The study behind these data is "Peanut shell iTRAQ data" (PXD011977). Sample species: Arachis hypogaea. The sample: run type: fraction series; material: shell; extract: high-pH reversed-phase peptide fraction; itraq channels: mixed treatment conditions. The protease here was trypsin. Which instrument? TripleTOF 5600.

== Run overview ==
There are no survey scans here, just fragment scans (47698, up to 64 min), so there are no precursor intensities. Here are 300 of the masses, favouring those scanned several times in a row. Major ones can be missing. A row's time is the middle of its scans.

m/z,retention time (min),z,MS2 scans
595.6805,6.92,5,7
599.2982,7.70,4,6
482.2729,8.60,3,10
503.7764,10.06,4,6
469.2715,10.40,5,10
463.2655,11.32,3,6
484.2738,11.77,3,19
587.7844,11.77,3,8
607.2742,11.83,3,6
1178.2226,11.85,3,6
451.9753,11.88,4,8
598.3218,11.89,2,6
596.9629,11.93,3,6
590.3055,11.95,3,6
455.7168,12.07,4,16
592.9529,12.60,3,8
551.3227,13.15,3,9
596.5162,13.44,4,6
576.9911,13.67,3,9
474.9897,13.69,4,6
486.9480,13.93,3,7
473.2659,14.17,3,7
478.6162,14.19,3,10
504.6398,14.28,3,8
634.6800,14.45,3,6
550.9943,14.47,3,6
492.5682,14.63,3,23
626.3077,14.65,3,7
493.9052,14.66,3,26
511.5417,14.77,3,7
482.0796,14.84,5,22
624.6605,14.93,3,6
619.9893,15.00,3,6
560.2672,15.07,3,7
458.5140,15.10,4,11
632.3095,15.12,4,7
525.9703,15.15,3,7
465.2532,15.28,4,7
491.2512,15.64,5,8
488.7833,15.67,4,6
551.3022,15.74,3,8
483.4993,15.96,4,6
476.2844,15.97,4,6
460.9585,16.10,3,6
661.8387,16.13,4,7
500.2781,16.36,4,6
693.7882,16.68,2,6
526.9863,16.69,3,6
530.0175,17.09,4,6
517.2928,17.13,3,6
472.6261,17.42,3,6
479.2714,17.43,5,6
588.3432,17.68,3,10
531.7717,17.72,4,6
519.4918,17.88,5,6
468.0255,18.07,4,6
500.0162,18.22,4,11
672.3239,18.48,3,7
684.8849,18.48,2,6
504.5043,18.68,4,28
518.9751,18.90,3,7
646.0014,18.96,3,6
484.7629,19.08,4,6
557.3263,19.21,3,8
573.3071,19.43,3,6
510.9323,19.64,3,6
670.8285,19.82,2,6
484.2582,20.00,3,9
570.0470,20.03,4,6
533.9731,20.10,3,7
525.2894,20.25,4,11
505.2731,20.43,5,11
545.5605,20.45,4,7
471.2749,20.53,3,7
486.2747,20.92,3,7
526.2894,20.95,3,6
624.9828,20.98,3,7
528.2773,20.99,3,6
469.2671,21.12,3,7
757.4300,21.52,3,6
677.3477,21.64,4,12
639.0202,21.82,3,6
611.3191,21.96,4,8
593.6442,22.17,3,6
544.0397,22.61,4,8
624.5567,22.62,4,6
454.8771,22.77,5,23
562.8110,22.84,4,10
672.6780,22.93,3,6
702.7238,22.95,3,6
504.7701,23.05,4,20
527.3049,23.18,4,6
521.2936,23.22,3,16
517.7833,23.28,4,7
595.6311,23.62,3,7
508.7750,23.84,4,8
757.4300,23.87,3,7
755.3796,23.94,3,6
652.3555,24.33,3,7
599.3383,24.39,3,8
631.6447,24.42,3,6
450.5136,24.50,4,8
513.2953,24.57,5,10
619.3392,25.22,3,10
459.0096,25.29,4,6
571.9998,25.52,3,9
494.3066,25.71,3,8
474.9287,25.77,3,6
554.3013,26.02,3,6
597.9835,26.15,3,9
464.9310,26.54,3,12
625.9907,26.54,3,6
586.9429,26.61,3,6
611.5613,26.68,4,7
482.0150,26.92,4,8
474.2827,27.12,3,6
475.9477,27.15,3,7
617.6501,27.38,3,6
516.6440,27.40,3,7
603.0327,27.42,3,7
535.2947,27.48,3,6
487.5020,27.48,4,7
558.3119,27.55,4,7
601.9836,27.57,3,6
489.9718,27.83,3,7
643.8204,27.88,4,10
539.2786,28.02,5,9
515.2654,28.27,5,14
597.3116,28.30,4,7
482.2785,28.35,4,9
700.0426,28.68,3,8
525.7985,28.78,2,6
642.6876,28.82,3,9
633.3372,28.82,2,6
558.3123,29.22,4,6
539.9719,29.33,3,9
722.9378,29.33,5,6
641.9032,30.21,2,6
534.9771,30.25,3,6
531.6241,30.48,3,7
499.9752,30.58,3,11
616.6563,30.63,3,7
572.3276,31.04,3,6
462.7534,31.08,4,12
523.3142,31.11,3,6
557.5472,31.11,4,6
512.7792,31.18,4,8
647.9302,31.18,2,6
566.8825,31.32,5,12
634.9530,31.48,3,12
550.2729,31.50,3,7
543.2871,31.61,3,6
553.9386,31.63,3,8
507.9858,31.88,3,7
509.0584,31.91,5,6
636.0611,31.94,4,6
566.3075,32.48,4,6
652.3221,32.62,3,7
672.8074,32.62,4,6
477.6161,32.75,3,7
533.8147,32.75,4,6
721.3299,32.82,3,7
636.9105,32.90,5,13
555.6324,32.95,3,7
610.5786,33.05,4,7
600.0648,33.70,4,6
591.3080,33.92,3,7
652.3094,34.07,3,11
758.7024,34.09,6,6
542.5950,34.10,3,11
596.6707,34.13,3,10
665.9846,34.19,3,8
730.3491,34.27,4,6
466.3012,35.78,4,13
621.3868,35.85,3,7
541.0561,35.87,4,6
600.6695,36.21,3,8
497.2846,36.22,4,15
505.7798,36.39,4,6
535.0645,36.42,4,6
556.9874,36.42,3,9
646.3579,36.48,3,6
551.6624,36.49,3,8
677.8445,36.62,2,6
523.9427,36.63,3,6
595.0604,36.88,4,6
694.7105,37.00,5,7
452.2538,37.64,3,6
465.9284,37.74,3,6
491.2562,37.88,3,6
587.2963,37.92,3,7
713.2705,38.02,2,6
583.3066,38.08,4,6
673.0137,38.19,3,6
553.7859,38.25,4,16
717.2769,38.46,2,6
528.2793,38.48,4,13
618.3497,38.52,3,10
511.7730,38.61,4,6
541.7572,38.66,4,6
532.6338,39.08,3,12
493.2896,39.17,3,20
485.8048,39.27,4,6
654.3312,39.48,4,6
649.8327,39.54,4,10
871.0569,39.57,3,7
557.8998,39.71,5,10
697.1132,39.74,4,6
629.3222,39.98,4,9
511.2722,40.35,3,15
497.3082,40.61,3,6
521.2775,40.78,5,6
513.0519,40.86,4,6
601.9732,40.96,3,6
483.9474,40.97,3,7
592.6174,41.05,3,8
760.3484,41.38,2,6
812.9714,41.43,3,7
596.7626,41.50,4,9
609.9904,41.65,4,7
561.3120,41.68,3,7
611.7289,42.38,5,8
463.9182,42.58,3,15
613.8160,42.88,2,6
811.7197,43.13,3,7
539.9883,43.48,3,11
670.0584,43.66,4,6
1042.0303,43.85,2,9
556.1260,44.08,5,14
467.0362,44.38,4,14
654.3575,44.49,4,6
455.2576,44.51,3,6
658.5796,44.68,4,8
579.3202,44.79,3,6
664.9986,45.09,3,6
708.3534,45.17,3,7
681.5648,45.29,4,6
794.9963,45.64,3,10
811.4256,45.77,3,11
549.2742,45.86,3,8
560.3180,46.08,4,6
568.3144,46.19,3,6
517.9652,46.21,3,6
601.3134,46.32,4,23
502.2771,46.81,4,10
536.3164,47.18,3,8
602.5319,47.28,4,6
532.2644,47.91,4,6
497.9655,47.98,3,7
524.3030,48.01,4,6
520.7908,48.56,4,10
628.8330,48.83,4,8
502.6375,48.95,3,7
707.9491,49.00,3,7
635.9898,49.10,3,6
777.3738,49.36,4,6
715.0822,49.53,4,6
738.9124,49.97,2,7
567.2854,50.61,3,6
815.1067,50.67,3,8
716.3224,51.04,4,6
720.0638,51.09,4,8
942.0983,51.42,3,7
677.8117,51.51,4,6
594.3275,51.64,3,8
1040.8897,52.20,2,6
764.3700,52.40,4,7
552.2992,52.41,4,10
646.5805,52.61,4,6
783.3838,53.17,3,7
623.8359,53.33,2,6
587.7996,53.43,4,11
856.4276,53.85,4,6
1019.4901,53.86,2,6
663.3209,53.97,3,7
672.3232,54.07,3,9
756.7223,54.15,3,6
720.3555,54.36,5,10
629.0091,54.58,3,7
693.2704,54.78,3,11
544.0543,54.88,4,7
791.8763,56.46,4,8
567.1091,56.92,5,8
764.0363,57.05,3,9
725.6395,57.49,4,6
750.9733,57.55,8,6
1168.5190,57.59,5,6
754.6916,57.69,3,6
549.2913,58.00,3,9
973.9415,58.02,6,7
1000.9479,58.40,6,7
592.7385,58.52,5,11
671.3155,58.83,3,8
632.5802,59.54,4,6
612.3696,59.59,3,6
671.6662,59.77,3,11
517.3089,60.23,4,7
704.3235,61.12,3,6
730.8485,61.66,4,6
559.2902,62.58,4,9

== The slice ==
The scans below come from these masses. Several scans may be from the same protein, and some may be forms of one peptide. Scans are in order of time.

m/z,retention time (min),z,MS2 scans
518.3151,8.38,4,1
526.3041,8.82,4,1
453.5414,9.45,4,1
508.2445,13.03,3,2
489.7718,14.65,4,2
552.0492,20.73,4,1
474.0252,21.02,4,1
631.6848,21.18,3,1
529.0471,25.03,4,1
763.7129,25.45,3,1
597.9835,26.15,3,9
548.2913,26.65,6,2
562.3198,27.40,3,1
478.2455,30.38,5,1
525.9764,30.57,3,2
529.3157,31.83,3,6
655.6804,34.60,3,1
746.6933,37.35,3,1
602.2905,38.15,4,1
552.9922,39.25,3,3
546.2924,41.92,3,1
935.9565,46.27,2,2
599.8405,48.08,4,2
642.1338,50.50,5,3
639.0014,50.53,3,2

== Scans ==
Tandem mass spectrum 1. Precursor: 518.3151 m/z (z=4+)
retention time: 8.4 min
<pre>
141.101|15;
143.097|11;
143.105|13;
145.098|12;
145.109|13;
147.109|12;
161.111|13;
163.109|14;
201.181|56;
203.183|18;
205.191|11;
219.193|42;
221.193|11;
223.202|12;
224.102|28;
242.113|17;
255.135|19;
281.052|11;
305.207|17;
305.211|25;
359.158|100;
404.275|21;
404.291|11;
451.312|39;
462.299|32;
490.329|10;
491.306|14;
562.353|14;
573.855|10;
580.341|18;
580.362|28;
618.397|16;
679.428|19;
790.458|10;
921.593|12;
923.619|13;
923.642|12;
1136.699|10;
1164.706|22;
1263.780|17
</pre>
Ions assigned:
y1: 451.312
y2: 580.362
y3: 679.428
y9²⁺: 790.458
b1: 404.275
b2: 491.306
b3: 923.619
b3²⁺: 462.299
b6: 1164.706
b7: 1263.780
y2-H2O: 562.353
b6-H2O²⁺: 573.855
a6: 1136.699
int. PGS-H2O: 224.102
int. PGS: 242.113
cleaved tag: 305.207
Hits:
1) (itraq8)-VSK(itraq8)PGSVQVEK(itraq8) | 0.99
From: anthranilate synthase (Ahy_A09g041869, A0A445BE74)

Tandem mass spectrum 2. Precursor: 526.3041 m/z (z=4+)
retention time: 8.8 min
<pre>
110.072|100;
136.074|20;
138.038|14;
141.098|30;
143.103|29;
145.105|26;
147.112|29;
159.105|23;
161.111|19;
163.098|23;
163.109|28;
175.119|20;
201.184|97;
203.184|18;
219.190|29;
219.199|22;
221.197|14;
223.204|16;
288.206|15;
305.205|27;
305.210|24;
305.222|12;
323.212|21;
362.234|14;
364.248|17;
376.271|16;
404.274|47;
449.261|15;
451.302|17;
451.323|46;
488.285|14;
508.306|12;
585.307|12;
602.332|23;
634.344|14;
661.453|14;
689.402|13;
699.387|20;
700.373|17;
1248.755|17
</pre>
Ions assigned:
y1: 175.119
y2: 288.206
y4: 488.285
y5: 602.332
y6: 699.387
y5-NH3: 585.307
Imm-H: 110.072
Hits:
1) (itraq8)-TK(itraq8)VELSHPNAELR | 0.90
From: ubiquitinyl hydrolase 1 (Ahy_A07g031608, A0A445C4I0)

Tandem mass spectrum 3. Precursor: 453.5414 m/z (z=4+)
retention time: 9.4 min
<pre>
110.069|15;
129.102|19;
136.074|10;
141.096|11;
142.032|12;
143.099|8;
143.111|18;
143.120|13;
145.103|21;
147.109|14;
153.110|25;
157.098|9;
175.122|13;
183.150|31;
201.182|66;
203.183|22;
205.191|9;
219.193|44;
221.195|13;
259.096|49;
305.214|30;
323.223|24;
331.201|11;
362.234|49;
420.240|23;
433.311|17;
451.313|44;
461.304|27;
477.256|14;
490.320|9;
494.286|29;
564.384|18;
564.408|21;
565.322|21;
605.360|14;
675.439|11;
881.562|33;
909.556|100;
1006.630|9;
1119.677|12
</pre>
Ions assigned:
y1: 451.313
y2: 564.408
b1: 420.240
b2: 477.256
b3: 909.556
b4: 1006.630
b5: 1119.677
y1-H2O: 433.311
y3-NH3: 675.439
a3: 881.562
cleaved tag: 305.214
Hits:
1) (itraq8)-DGK(itraq8)PIQLK(itraq8) | 0.99
From: Pyruvate kinase (Ahy_A04g020321, A0A445DHF2)

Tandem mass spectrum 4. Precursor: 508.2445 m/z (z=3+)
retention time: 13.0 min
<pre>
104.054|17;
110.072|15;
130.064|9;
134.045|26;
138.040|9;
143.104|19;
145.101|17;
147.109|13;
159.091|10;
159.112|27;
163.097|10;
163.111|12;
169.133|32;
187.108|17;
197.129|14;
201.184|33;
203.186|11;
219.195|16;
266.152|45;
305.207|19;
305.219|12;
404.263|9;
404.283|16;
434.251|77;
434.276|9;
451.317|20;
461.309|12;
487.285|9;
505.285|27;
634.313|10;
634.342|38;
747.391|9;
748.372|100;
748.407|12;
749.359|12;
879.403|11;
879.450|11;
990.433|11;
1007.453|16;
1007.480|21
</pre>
Ions assigned:
y1: 134.045
b1: 434.251
b2: 505.285
b3: 634.342
b4: 748.372
b5: 879.403
b6: 1007.480
b2-H2O: 487.285
b6-NH3: 990.433
int. VS-CO: 159.112
int. PV-CO: 169.133
int. VS: 187.108
int. PV: 197.129
Imm-M: 104.054
cleaved tag: 305.207
Hits:
1) (itraq8)-EAENMQPVSVD | 0.99
From: Cysteine synthase (Ahy_B02g057294, A0A445ABL5)

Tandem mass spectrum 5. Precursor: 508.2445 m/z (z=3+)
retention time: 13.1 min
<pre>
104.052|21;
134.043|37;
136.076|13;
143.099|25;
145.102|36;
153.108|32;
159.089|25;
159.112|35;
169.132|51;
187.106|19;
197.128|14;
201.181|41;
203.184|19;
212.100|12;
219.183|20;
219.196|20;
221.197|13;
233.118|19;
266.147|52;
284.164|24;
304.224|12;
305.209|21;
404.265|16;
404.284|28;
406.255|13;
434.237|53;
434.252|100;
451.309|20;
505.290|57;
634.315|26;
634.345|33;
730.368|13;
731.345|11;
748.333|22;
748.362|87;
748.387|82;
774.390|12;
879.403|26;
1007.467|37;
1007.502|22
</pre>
The same precursor as scan 4 and at about the same time. Recurring here: that scan's b1, b2, b3, b4, b5, b6 and y1.
Ions assigned:
y1: 134.043
y2: 233.118
b1: 434.252
b2: 505.290
b3: 634.345
b4: 748.387
b5: 879.403
b6: 1007.467
b4-H2O: 730.368
b4-NH3: 731.345
a1: 406.255
int. PVS-H2O: 266.147
int. PVS: 284.164
Imm-M: 104.052
cleaved tag: 305.209
Hits:
1) (itraq8)-EAENMQPVSVD | 0.99
From: Cysteine synthase (Ahy_B02g057294, A0A445ABL5)

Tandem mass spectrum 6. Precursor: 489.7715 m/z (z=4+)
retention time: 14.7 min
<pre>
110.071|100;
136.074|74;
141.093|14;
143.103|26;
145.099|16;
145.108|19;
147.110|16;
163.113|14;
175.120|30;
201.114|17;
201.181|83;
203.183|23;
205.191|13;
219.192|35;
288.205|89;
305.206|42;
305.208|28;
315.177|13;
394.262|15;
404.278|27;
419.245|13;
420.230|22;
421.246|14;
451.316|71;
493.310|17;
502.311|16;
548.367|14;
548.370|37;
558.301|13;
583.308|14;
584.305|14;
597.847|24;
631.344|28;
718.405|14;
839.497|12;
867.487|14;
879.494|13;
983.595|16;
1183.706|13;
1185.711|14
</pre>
Ions assigned: -
Hits: unassigned

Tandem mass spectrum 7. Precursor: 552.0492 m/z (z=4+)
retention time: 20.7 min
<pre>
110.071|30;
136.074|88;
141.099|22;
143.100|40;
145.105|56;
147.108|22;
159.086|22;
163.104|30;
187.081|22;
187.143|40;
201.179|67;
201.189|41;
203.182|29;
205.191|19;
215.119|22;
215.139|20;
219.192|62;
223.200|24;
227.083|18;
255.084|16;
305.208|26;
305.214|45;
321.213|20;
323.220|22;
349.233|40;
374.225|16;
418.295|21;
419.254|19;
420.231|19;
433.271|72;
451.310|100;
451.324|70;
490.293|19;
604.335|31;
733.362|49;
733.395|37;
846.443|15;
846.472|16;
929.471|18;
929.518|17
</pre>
Ions assigned:
y1: 451.324
b1: 433.271
b2: 490.293
b3: 604.335
b4: 733.362
b5: 846.472
b6-H2O: 929.518
Imm-Y: 136.074
cleaved tag: 305.214
Hits:
1) (itraq8)-QGNEITISTDYNIK(itraq8) with an M+1 precursor | 0.80
2) other | 0.20
From: Pyruvate kinase (Ahy_A04g020321, A0A445DHF2), if the peptide is right

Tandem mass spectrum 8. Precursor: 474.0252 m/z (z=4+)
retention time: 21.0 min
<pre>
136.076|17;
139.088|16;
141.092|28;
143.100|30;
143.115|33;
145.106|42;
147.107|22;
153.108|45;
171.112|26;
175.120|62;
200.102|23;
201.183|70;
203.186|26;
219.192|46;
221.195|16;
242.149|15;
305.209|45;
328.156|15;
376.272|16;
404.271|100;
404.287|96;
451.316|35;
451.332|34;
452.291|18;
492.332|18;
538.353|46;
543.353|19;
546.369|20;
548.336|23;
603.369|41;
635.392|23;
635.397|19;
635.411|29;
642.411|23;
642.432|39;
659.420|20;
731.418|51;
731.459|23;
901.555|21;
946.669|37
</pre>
Ions assigned:
y1: 451.316
y2: 538.353
y3: 635.397
b1: 404.287
b3: 603.369
b4: 731.418
b6: 901.555
a1: 376.272
int. AQQ: 328.156
cleaved tag: 305.209
Hits:
1) (itraq8)-VAQQLGLEDPSK(itraq8) | 0.99
From: ubiquitinyl hydrolase 1 (Ahy_A07g031608, A0A445C4I0)

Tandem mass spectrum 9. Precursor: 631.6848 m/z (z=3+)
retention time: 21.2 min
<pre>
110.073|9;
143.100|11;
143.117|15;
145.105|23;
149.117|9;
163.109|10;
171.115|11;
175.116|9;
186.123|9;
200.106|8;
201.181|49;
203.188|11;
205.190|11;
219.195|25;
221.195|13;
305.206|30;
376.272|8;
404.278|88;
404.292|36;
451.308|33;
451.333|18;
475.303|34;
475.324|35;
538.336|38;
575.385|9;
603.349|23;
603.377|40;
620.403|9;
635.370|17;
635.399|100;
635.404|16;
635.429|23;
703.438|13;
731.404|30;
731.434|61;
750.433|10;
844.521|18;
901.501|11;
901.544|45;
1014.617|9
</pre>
The same neutral mass as scan 8, in a different charge state and at about the same time. Shared peaks include scan 8's b1, b3, b4, b6, y1 and y3.
Ions assigned:
y1: 451.308
y3: 635.404
y4: 750.433
b1: 404.278
b2: 475.324
b3: 603.377
b4: 731.434
b5: 844.521
b6: 901.544
b7: 1014.617
a3: 575.385
a4: 703.438
int. LG-CO: 143.117
int. LG: 171.115
int. AQ: 200.106
Hits:
1) (itraq8)-VAQQLGLEDPSK(itraq8) | 0.99
From: ubiquitinyl hydrolase 1 (Ahy_A07g031608, A0A445C4I0)

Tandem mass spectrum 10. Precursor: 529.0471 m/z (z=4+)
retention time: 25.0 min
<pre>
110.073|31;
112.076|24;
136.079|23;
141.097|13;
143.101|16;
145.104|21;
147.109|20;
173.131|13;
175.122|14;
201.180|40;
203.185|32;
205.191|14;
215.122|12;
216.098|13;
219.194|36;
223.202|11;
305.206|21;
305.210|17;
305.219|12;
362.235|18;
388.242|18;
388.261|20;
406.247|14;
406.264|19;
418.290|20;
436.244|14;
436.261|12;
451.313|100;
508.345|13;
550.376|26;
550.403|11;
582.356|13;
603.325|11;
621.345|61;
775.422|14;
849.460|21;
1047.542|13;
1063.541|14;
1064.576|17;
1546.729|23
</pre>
Ions assigned:
y1: 451.313
y2: 550.376
y8²⁺: 582.356
b1: 406.264
b3: 621.345
b5: 849.460
b7: 1064.576
y4-NH3²⁺: 388.242
b3-H2O: 603.325
b7-NH3: 1047.542
b12-NH3: 1546.729
cleaved tag: 305.210
Hits:
1) (itraq8)-TTNLDTNIGSLEVK(itraq8) | 0.99
From: a variant or close relative of NADP-dependent oxidoreductase domain-containing protein (Ahy_A06g027506, A0A445CNX1)

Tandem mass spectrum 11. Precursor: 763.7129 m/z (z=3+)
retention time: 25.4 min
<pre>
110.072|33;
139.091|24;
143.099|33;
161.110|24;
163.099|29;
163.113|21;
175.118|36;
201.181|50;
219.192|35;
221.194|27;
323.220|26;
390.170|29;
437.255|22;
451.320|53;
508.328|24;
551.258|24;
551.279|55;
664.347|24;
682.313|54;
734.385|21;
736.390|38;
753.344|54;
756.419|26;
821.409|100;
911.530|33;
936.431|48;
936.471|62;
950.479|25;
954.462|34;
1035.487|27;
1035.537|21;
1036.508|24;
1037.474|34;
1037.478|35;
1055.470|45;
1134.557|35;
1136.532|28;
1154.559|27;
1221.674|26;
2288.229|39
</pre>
Ions assigned:
y1: 175.118
y3: 437.255
y7: 821.409
y8: 936.431
y9: 1035.487
y10: 1134.557
b2: 551.279
b3: 682.313
b4: 753.344
b6: 954.462
b7: 1055.470
b8: 1154.559
b7-H2O: 1037.474
b8-H2O: 1136.532
Hits:
1) (itraq8)-MDMASNTVVVN(deam)GTPEYVR with an M+1 precursor | 0.90
From: NADP-dependent oxidoreductase domain-containing protein (Ahy_A06g027506, A0A445CNX1)

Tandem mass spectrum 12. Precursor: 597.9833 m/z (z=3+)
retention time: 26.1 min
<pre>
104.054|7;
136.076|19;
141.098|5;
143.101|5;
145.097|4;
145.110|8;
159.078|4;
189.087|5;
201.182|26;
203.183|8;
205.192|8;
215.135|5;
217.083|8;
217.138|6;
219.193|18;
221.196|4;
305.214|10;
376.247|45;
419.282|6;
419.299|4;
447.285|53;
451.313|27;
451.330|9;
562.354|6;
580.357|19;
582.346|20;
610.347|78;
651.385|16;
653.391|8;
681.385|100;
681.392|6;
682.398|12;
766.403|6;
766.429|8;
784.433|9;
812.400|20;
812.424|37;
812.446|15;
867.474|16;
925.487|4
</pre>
Ions assigned:
y1: 451.313
y2: 580.357
y3: 651.385
y4: 766.429
y5: 867.474
b1: 376.247
b2: 447.285
b3: 610.347
b4: 681.385
b5: 812.424
y2-H2O: 562.354
a2: 419.299
a3: 582.346
a4: 653.391
a5: 784.433
int. TD-CO: 189.087
int. IT: 215.135
int. TD: 217.083
Imm-M: 104.054
Imm-Y: 136.076
cleaved tag: 305.214
b4 13C: 682.398
Hits:
1) (itraq8)-AAYAMITDAEK(itraq8) | 0.99
From: Cysteine synthase (Ahy_B02g057294, A0A445ABL5)

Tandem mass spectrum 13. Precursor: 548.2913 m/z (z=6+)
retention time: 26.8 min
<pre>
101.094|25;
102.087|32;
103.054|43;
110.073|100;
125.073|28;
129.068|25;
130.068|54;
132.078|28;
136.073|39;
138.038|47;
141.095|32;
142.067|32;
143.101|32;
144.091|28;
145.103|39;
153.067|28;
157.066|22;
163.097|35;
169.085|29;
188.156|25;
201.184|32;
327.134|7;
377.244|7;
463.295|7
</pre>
Ions assigned: -
Hits: not identified

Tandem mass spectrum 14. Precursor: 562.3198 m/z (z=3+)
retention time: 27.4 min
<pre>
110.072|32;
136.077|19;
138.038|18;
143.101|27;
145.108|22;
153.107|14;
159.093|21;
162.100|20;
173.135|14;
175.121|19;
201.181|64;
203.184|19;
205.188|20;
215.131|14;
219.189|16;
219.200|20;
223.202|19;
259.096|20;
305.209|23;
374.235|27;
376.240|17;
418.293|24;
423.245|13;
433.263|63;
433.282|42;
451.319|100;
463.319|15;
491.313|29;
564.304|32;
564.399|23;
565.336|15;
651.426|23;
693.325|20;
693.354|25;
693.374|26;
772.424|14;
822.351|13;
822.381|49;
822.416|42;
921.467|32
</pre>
Ions assigned:
y1: 451.319
y2: 564.399
y3: 651.426
b1: 433.263
b2: 564.304
b3: 693.354
b4: 822.381
b5: 921.467
y4-NH3²⁺: 374.235
cleaved tag: 305.209
Hits:
1) (itraq8)-QMEEVLSIK(itraq8) | 0.99
From: Iron-sulfur cluster assembly protein (Ahy_B10g105295, A0A444X7M8)

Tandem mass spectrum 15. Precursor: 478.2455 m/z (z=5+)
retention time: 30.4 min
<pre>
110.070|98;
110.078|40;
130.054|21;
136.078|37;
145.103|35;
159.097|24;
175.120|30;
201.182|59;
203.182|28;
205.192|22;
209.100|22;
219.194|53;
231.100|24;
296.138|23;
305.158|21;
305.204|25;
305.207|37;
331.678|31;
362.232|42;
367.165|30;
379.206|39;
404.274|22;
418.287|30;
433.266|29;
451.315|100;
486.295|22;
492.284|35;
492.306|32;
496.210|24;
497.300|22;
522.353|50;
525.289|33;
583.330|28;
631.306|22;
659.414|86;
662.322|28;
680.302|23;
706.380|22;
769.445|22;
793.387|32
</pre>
Ions assigned:
y1: 451.315
y2: 522.353
y3: 659.414
y6²⁺: 486.295
b3: 296.138
b4: 367.165
b5: 496.210
b7-H2O: 680.302
int. LQH: 379.206
Imm-H: 110.070
cleaved tag: 305.207
Hits:
1) ASHAETTEEALEFALQHAK(itraq8) | 0.90
From: Pyruvate kinase (Ahy_A04g020321, A0A445DHF2)

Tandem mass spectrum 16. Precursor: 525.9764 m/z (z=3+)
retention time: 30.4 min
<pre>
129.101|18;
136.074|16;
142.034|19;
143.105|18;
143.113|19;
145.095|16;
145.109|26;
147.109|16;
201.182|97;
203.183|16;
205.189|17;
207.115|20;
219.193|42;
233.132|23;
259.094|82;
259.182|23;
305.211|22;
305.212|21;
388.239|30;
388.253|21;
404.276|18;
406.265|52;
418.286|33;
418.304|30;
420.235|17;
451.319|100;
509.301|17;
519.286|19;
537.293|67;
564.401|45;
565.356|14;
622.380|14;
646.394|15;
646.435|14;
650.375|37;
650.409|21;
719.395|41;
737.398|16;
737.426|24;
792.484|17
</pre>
Ions assigned:
y1: 451.319
y2: 564.401
b1: 406.265
b2: 537.293
b3: 650.375
b4: 737.426
b2-H2O: 519.286
b4-H2O: 719.395
a2: 509.301
a3: 622.380
cleaved tag: 305.212
Hits:
1) (itraq8)-TMLSFQLK(itraq8) | 0.99
From: Serine/threonine-protein phosphatase 4 regulatory subunit 2 (Ahy_A03g016146, A0A445E2F2)

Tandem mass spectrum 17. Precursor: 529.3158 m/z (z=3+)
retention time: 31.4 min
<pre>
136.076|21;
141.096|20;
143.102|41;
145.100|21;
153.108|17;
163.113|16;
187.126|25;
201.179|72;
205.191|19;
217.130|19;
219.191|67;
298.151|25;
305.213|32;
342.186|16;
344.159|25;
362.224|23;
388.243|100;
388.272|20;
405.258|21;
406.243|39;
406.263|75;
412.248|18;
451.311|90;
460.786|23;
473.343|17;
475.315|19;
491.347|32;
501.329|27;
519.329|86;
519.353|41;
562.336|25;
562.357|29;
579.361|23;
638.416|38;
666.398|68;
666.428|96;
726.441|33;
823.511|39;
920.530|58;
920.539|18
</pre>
Ions assigned:
y1: 451.311
y2: 579.361
y3: 726.441
y4: 823.511
y4²⁺: 412.248
y5: 920.539
y5²⁺: 460.786
b1: 406.263
b2: 519.353
b3: 666.428
y2-NH3: 562.357
b2-H2O: 501.329
a2: 491.347
a3: 638.416
int. FPP: 342.186
cleaved tag: 305.213
Hits:
1) (itraq8)-TLFPPFQK(itraq8) | 0.99
From: NADPH-protochlorophyllide oxidoreductase (Ahy_A08g040226, A0A445BZ81)

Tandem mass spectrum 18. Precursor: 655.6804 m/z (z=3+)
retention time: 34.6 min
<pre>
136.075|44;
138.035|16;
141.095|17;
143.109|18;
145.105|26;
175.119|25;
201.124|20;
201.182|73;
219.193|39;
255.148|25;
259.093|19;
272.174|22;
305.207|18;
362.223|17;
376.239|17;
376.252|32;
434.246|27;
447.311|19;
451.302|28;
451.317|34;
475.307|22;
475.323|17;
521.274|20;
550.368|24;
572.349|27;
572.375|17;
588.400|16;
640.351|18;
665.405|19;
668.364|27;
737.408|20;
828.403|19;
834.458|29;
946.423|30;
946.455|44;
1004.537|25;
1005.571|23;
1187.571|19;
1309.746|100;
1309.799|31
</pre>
Ions assigned:
y1: 451.317
y2: 550.368
y3: 665.405
b1: 434.246
b2: 521.274
b3: 668.364
b5: 946.455
b7: 1187.571
a3: 640.351
Imm-Y: 136.075
cleaved tag: 305.207
Hits:
1) (itraq8)-ESFYDLQLDVK(itraq8) | 0.99
From: ubiquitinyl hydrolase 1 (Ahy_A07g031608, A0A445C4I0)

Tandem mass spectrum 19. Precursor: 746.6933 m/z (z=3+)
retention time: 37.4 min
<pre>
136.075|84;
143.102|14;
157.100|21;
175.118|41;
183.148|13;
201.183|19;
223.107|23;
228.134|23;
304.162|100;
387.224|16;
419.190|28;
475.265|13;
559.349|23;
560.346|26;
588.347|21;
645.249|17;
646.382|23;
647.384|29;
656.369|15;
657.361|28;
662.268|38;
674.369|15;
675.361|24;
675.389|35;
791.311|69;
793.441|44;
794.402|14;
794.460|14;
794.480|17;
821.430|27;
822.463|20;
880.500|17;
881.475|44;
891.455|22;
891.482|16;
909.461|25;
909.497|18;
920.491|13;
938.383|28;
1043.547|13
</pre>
Ions assigned:
y1: 175.118
y13²⁺: 674.369
b7: 794.402
b8: 891.455
y8-NH3²⁺: 387.224
Hits:
1) IMEHSPVPMSPLESLASSAVR | 0.60
2) other | 0.40
From: Pyruvate kinase (Ahy_A04g020321, A0A445DHF2), if the peptide is right

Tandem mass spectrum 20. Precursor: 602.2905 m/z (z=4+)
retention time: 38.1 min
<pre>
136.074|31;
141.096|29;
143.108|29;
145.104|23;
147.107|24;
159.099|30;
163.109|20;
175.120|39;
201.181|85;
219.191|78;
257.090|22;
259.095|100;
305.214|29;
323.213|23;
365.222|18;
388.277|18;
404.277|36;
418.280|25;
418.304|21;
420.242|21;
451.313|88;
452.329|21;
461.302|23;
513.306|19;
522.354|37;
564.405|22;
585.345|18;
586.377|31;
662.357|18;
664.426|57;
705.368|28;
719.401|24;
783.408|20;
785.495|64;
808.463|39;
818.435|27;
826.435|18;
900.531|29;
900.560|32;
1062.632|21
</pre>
Ions assigned: -
Hits: none found

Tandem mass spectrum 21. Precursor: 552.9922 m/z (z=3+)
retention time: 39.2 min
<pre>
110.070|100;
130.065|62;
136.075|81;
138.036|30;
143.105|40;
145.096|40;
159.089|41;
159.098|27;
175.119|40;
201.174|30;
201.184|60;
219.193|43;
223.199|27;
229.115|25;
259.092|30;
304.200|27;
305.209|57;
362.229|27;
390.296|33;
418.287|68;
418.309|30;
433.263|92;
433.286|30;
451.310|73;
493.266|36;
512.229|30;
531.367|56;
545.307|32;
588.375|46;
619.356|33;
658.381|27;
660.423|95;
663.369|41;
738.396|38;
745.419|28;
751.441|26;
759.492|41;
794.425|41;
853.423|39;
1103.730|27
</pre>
Ions assigned:
y1: 451.310
y2: 588.375
y3: 751.441
b1: 418.287
b2: 531.367
b3: 660.423
b4: 759.492
a1: 390.296
Imm-H: 110.070
Imm-Y: 136.075
cleaved tag: 305.209
Hits:
1) (itraq8)-LLEVFYHK(itraq8) | 0.99
From: ubiquitinyl hydrolase 1 (Ahy_A07g031608, A0A445C4I0)

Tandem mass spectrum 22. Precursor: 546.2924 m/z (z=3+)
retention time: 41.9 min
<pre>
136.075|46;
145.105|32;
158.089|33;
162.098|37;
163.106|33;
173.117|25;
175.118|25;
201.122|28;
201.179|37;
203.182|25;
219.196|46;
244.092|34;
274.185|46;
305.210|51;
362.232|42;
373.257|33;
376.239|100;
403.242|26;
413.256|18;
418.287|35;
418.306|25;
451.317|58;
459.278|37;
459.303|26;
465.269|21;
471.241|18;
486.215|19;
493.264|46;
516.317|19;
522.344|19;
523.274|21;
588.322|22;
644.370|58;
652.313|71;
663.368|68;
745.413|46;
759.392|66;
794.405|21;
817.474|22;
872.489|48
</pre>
Ions assigned:
y1: 175.118
y2: 274.185
y3: 403.242
y4: 516.317
y5: 644.370
y6: 759.392
y7: 872.489
y8²⁺: 493.264
b1: 376.239
b2: 523.274
b3: 652.313
y1-NH3: 158.089
b2-CH4SO: 459.278
b3-CH4SO: 588.322
int. ELID: 471.241
int. DQLE: 486.215
cleaved tag: 305.210
Hits:
1) (itraq8)-AM(ox)ELIDQLEVR | 0.99
From: anthranilate synthase (Ahy_A09g041869, A0A445BE74)

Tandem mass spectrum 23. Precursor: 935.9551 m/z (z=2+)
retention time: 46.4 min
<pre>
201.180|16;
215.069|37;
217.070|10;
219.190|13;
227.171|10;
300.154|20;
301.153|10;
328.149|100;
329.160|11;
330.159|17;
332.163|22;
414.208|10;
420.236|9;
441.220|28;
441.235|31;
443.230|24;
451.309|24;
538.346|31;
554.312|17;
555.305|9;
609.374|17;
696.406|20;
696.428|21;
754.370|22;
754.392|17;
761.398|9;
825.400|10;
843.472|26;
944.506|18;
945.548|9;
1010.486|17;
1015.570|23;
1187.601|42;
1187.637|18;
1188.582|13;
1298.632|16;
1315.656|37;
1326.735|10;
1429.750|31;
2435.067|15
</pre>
Ions assigned: -
Hits: no peptide assigned

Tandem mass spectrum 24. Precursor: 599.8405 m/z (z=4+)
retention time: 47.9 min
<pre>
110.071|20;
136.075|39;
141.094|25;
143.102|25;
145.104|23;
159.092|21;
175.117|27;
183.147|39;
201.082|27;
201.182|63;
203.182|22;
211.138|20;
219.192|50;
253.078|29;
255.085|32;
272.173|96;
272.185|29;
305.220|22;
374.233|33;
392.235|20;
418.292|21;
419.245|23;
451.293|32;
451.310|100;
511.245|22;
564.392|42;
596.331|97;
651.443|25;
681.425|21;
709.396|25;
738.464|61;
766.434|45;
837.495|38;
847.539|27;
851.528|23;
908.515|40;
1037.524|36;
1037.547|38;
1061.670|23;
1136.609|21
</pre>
Ions assigned:
y1: 451.310
y2: 564.392
y3: 651.443
y4: 738.464
y5: 851.528
y7: 1061.670
b1: 392.235
b3: 596.331
b4: 709.396
b5: 766.434
b6: 837.495
b7: 908.515
b8: 1037.547
b9: 1136.609
a4: 681.425
int. PI-CO: 183.147
int. AE: 201.082
int. PI: 211.138
Hits:
1) (itraq8)-SFGLGAAEVAQPILSSIK(itraq8) | 0.99
From: RAN GTPase-activating protein (Ahy_B09g100093, A0A444XVP1)

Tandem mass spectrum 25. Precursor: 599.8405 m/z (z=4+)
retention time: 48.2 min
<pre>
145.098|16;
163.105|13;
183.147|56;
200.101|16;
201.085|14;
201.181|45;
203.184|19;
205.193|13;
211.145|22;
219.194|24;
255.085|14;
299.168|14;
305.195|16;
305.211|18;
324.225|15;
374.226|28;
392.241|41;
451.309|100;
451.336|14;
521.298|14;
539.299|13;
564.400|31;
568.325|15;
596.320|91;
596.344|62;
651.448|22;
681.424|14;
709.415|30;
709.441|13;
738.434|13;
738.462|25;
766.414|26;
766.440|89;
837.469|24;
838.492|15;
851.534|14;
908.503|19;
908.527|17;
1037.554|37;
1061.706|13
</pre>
Same precursor as scan 24 and at about the same time. Recurring here: that scan's b5, b7, b8, y1, y2, y3, y4 and y5.
Ions assigned:
y1: 451.309
y2: 564.400
y3: 651.448
y4: 738.462
y5: 851.534
y7: 1061.706
b1: 392.241
b2: 539.299
b3: 596.344
b4: 709.415
b5: 766.440
b6: 837.469
b7: 908.503
b8: 1037.554
b2-H2O: 521.298
a3: 568.325
a4: 681.424
a5: 738.434
int. PI-CO: 183.147
int. AQ: 200.101
int. AE: 201.085
int. PI: 211.145
int. VAQ: 299.168
int. PIL: 324.225
cleaved tag: 305.211
Hits:
1) (itraq8)-SFGLGAAEVAQPILSSIK(itraq8) | 0.99
From: RAN GTPase-activating protein (Ahy_B09g100093, A0A444XVP1)

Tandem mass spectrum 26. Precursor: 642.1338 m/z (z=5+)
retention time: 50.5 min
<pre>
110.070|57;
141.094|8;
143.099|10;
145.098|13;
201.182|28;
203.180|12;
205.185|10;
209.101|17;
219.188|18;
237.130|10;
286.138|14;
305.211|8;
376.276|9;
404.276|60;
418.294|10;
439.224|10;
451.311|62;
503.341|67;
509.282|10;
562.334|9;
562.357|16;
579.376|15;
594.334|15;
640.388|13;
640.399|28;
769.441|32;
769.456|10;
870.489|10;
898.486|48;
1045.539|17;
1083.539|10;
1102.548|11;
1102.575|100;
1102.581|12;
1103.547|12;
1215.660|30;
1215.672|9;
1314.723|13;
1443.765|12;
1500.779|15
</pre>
Ions assigned:
y1: 451.311
y2: 579.376
b1: 404.276
b2: 503.341
b3: 640.399
b4: 769.456
b5: 898.486
b6: 1045.539
b7: 1102.581
b8: 1215.672
b9: 1314.723
b10: 1443.765
b11: 1500.779
y2-NH3: 562.357
a1: 376.276
a5: 870.489
int. HA: 209.101
int. VH: 237.130
int. VEG: 286.138
int. TTVH: 439.224
Imm-H: 110.070
cleaved tag: 305.211
Hits:
1) (itraq8)-VVHEEFGIVEGLMTTVHATTATQK(itraq8) | 0.99
From: Glyceraldehyde-3-phosphate dehydrogenase (Ahy_B08g090770, A0A444Y0K0)

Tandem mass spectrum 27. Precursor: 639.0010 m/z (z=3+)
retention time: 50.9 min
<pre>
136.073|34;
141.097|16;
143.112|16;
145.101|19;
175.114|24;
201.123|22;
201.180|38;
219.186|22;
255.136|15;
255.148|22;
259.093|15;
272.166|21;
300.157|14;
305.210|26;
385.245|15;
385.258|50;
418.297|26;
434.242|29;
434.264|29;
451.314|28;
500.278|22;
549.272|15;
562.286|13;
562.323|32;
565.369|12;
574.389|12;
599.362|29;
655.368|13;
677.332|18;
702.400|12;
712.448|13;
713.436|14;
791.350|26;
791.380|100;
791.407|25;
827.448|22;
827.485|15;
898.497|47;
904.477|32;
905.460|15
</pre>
Ions assigned:
y1: 175.114
y2: 272.166
y3: 385.258
y4: 500.278
y5: 599.362
y6: 712.448
y7: 827.448
y8: 898.497
b1: 434.264
b2: 562.323
b4: 791.380
b5: 904.477
y2-NH3: 255.148
int. LAD: 300.157
cleaved tag: 305.210
Hits:
1) (itraq8)-EQNDLLADLVDIPR | 0.99
From: EH domain-containing protein (Ahy_A01g000741, A0A445EL20)

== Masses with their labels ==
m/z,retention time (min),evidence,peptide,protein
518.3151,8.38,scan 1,(itraq8)-VSK(itraq8)PGSVQVEK(itraq8),anthranilate synthase (A0A445BE74)
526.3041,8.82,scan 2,(itraq8)-TK(itraq8)VELSHPNAELR,ubiquitinyl hydrolase 1 (A0A445C4I0)
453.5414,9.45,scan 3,(itraq8)-DGK(itraq8)PIQLK(itraq8),Pyruvate kinase (A0A445DHF2)
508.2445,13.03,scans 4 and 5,(itraq8)-EAENMQPVSVD,Cysteine synthase (A0A445ABL5)
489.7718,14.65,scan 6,unassigned,-
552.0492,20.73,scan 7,(itraq8)-QGNEITISTDYNIK(itraq8) with an M+1 precursor (uncertain),"Pyruvate kinase (A0A445DHF2), if the peptide is right"
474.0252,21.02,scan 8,(itraq8)-VAQQLGLEDPSK(itraq8),ubiquitinyl hydrolase 1 (A0A445C4I0)
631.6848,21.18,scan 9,(itraq8)-VAQQLGLEDPSK(itraq8),ubiquitinyl hydrolase 1 (A0A445C4I0)
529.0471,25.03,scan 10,(itraq8)-TTNLDTNIGSLEVK(itraq8),a variant or close relative of NADP-dependent oxidoreductase domain-containing protein (A0A445CNX1)
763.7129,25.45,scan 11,(itraq8)-MDMASNTVVVN(deam)GTPEYVR with an M+1 precursor,NADP-dependent oxidoreductase domain-containing protein (A0A445CNX1)
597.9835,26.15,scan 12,(itraq8)-AAYAMITDAEK(itraq8),Cysteine synthase (A0A445ABL5)
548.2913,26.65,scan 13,unassigned,-
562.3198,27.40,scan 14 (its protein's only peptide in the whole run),(itraq8)-QMEEVLSIK(itraq8),Iron-sulfur cluster assembly protein (A0A444X7M8) (rests on one peptide)
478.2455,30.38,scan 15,ASHAETTEEALEFALQHAK(itraq8),Pyruvate kinase (A0A445DHF2)
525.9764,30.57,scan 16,(itraq8)-TMLSFQLK(itraq8),Serine/threonine-protein phosphatase 4 regulatory subunit 2 (A0A445E2F2)
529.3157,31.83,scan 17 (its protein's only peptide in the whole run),(itraq8)-TLFPPFQK(itraq8),NADPH-protochlorophyllide oxidoreductase (A0A445BZ81) (rests on one peptide)
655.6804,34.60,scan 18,(itraq8)-ESFYDLQLDVK(itraq8),ubiquitinyl hydrolase 1 (A0A445C4I0)
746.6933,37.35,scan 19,IMEHSPVPMSPLESLASSAVR (uncertain),"Pyruvate kinase (A0A445DHF2), if the peptide is right"
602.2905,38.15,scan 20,unassigned,-
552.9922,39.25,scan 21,(itraq8)-LLEVFYHK(itraq8),ubiquitinyl hydrolase 1 (A0A445C4I0)
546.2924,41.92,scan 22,(itraq8)-AM(ox)ELIDQLEVR,anthranilate synthase (A0A445BE74)
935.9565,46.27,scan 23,unassigned,-
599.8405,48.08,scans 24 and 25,(itraq8)-SFGLGAAEVAQPILSSIK(itraq8),RAN GTPase-activating protein (A0A444XVP1)
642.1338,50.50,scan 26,(itraq8)-VVHEEFGIVEGLMTTVHATTATQK(itraq8),Glyceraldehyde-3-phosphate dehydrogenase (A0A444Y0K0)
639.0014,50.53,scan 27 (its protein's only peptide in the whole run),(itraq8)-EQNDLLADLVDIPR,EH domain-containing protein (A0A445EL20) (rests on one peptide)

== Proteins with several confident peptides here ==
- Scans 1 and 22: 2 peptides of anthranilate synthase (Ahy_A09g041869, A0A445BE74). These scans cover residues 415-425 and 473-483 of its 578 residues.
- Scans 2, 8, 9, 18 and 21: 4 peptides of ubiquitinyl hydrolase 1 (Ahy_A07g031608, A0A445C4I0). These scans cover residues 331-341, 837-848 and 993-1013 of its 1173 residues.
- Scans 3 and 15: 2 peptides of Pyruvate kinase (Ahy_A04g020321, A0A445DHF2). These scans cover residues 94-101 and 460-478 of its 507 residues. Scans 7 and 19 may belong here too.
- Scans 4, 5 and 12: 2 peptides of Cysteine synthase (Ahy_B02g057294, A0A445ABL5). These scans cover residues 107-117 and 372-382 of its 382 residues.
- Scans 10 and 11: 2 peptides of NADP-dependent oxidoreductase domain-containing protein (Ahy_A06g027506, A0A445CNX1) or of its close relatives.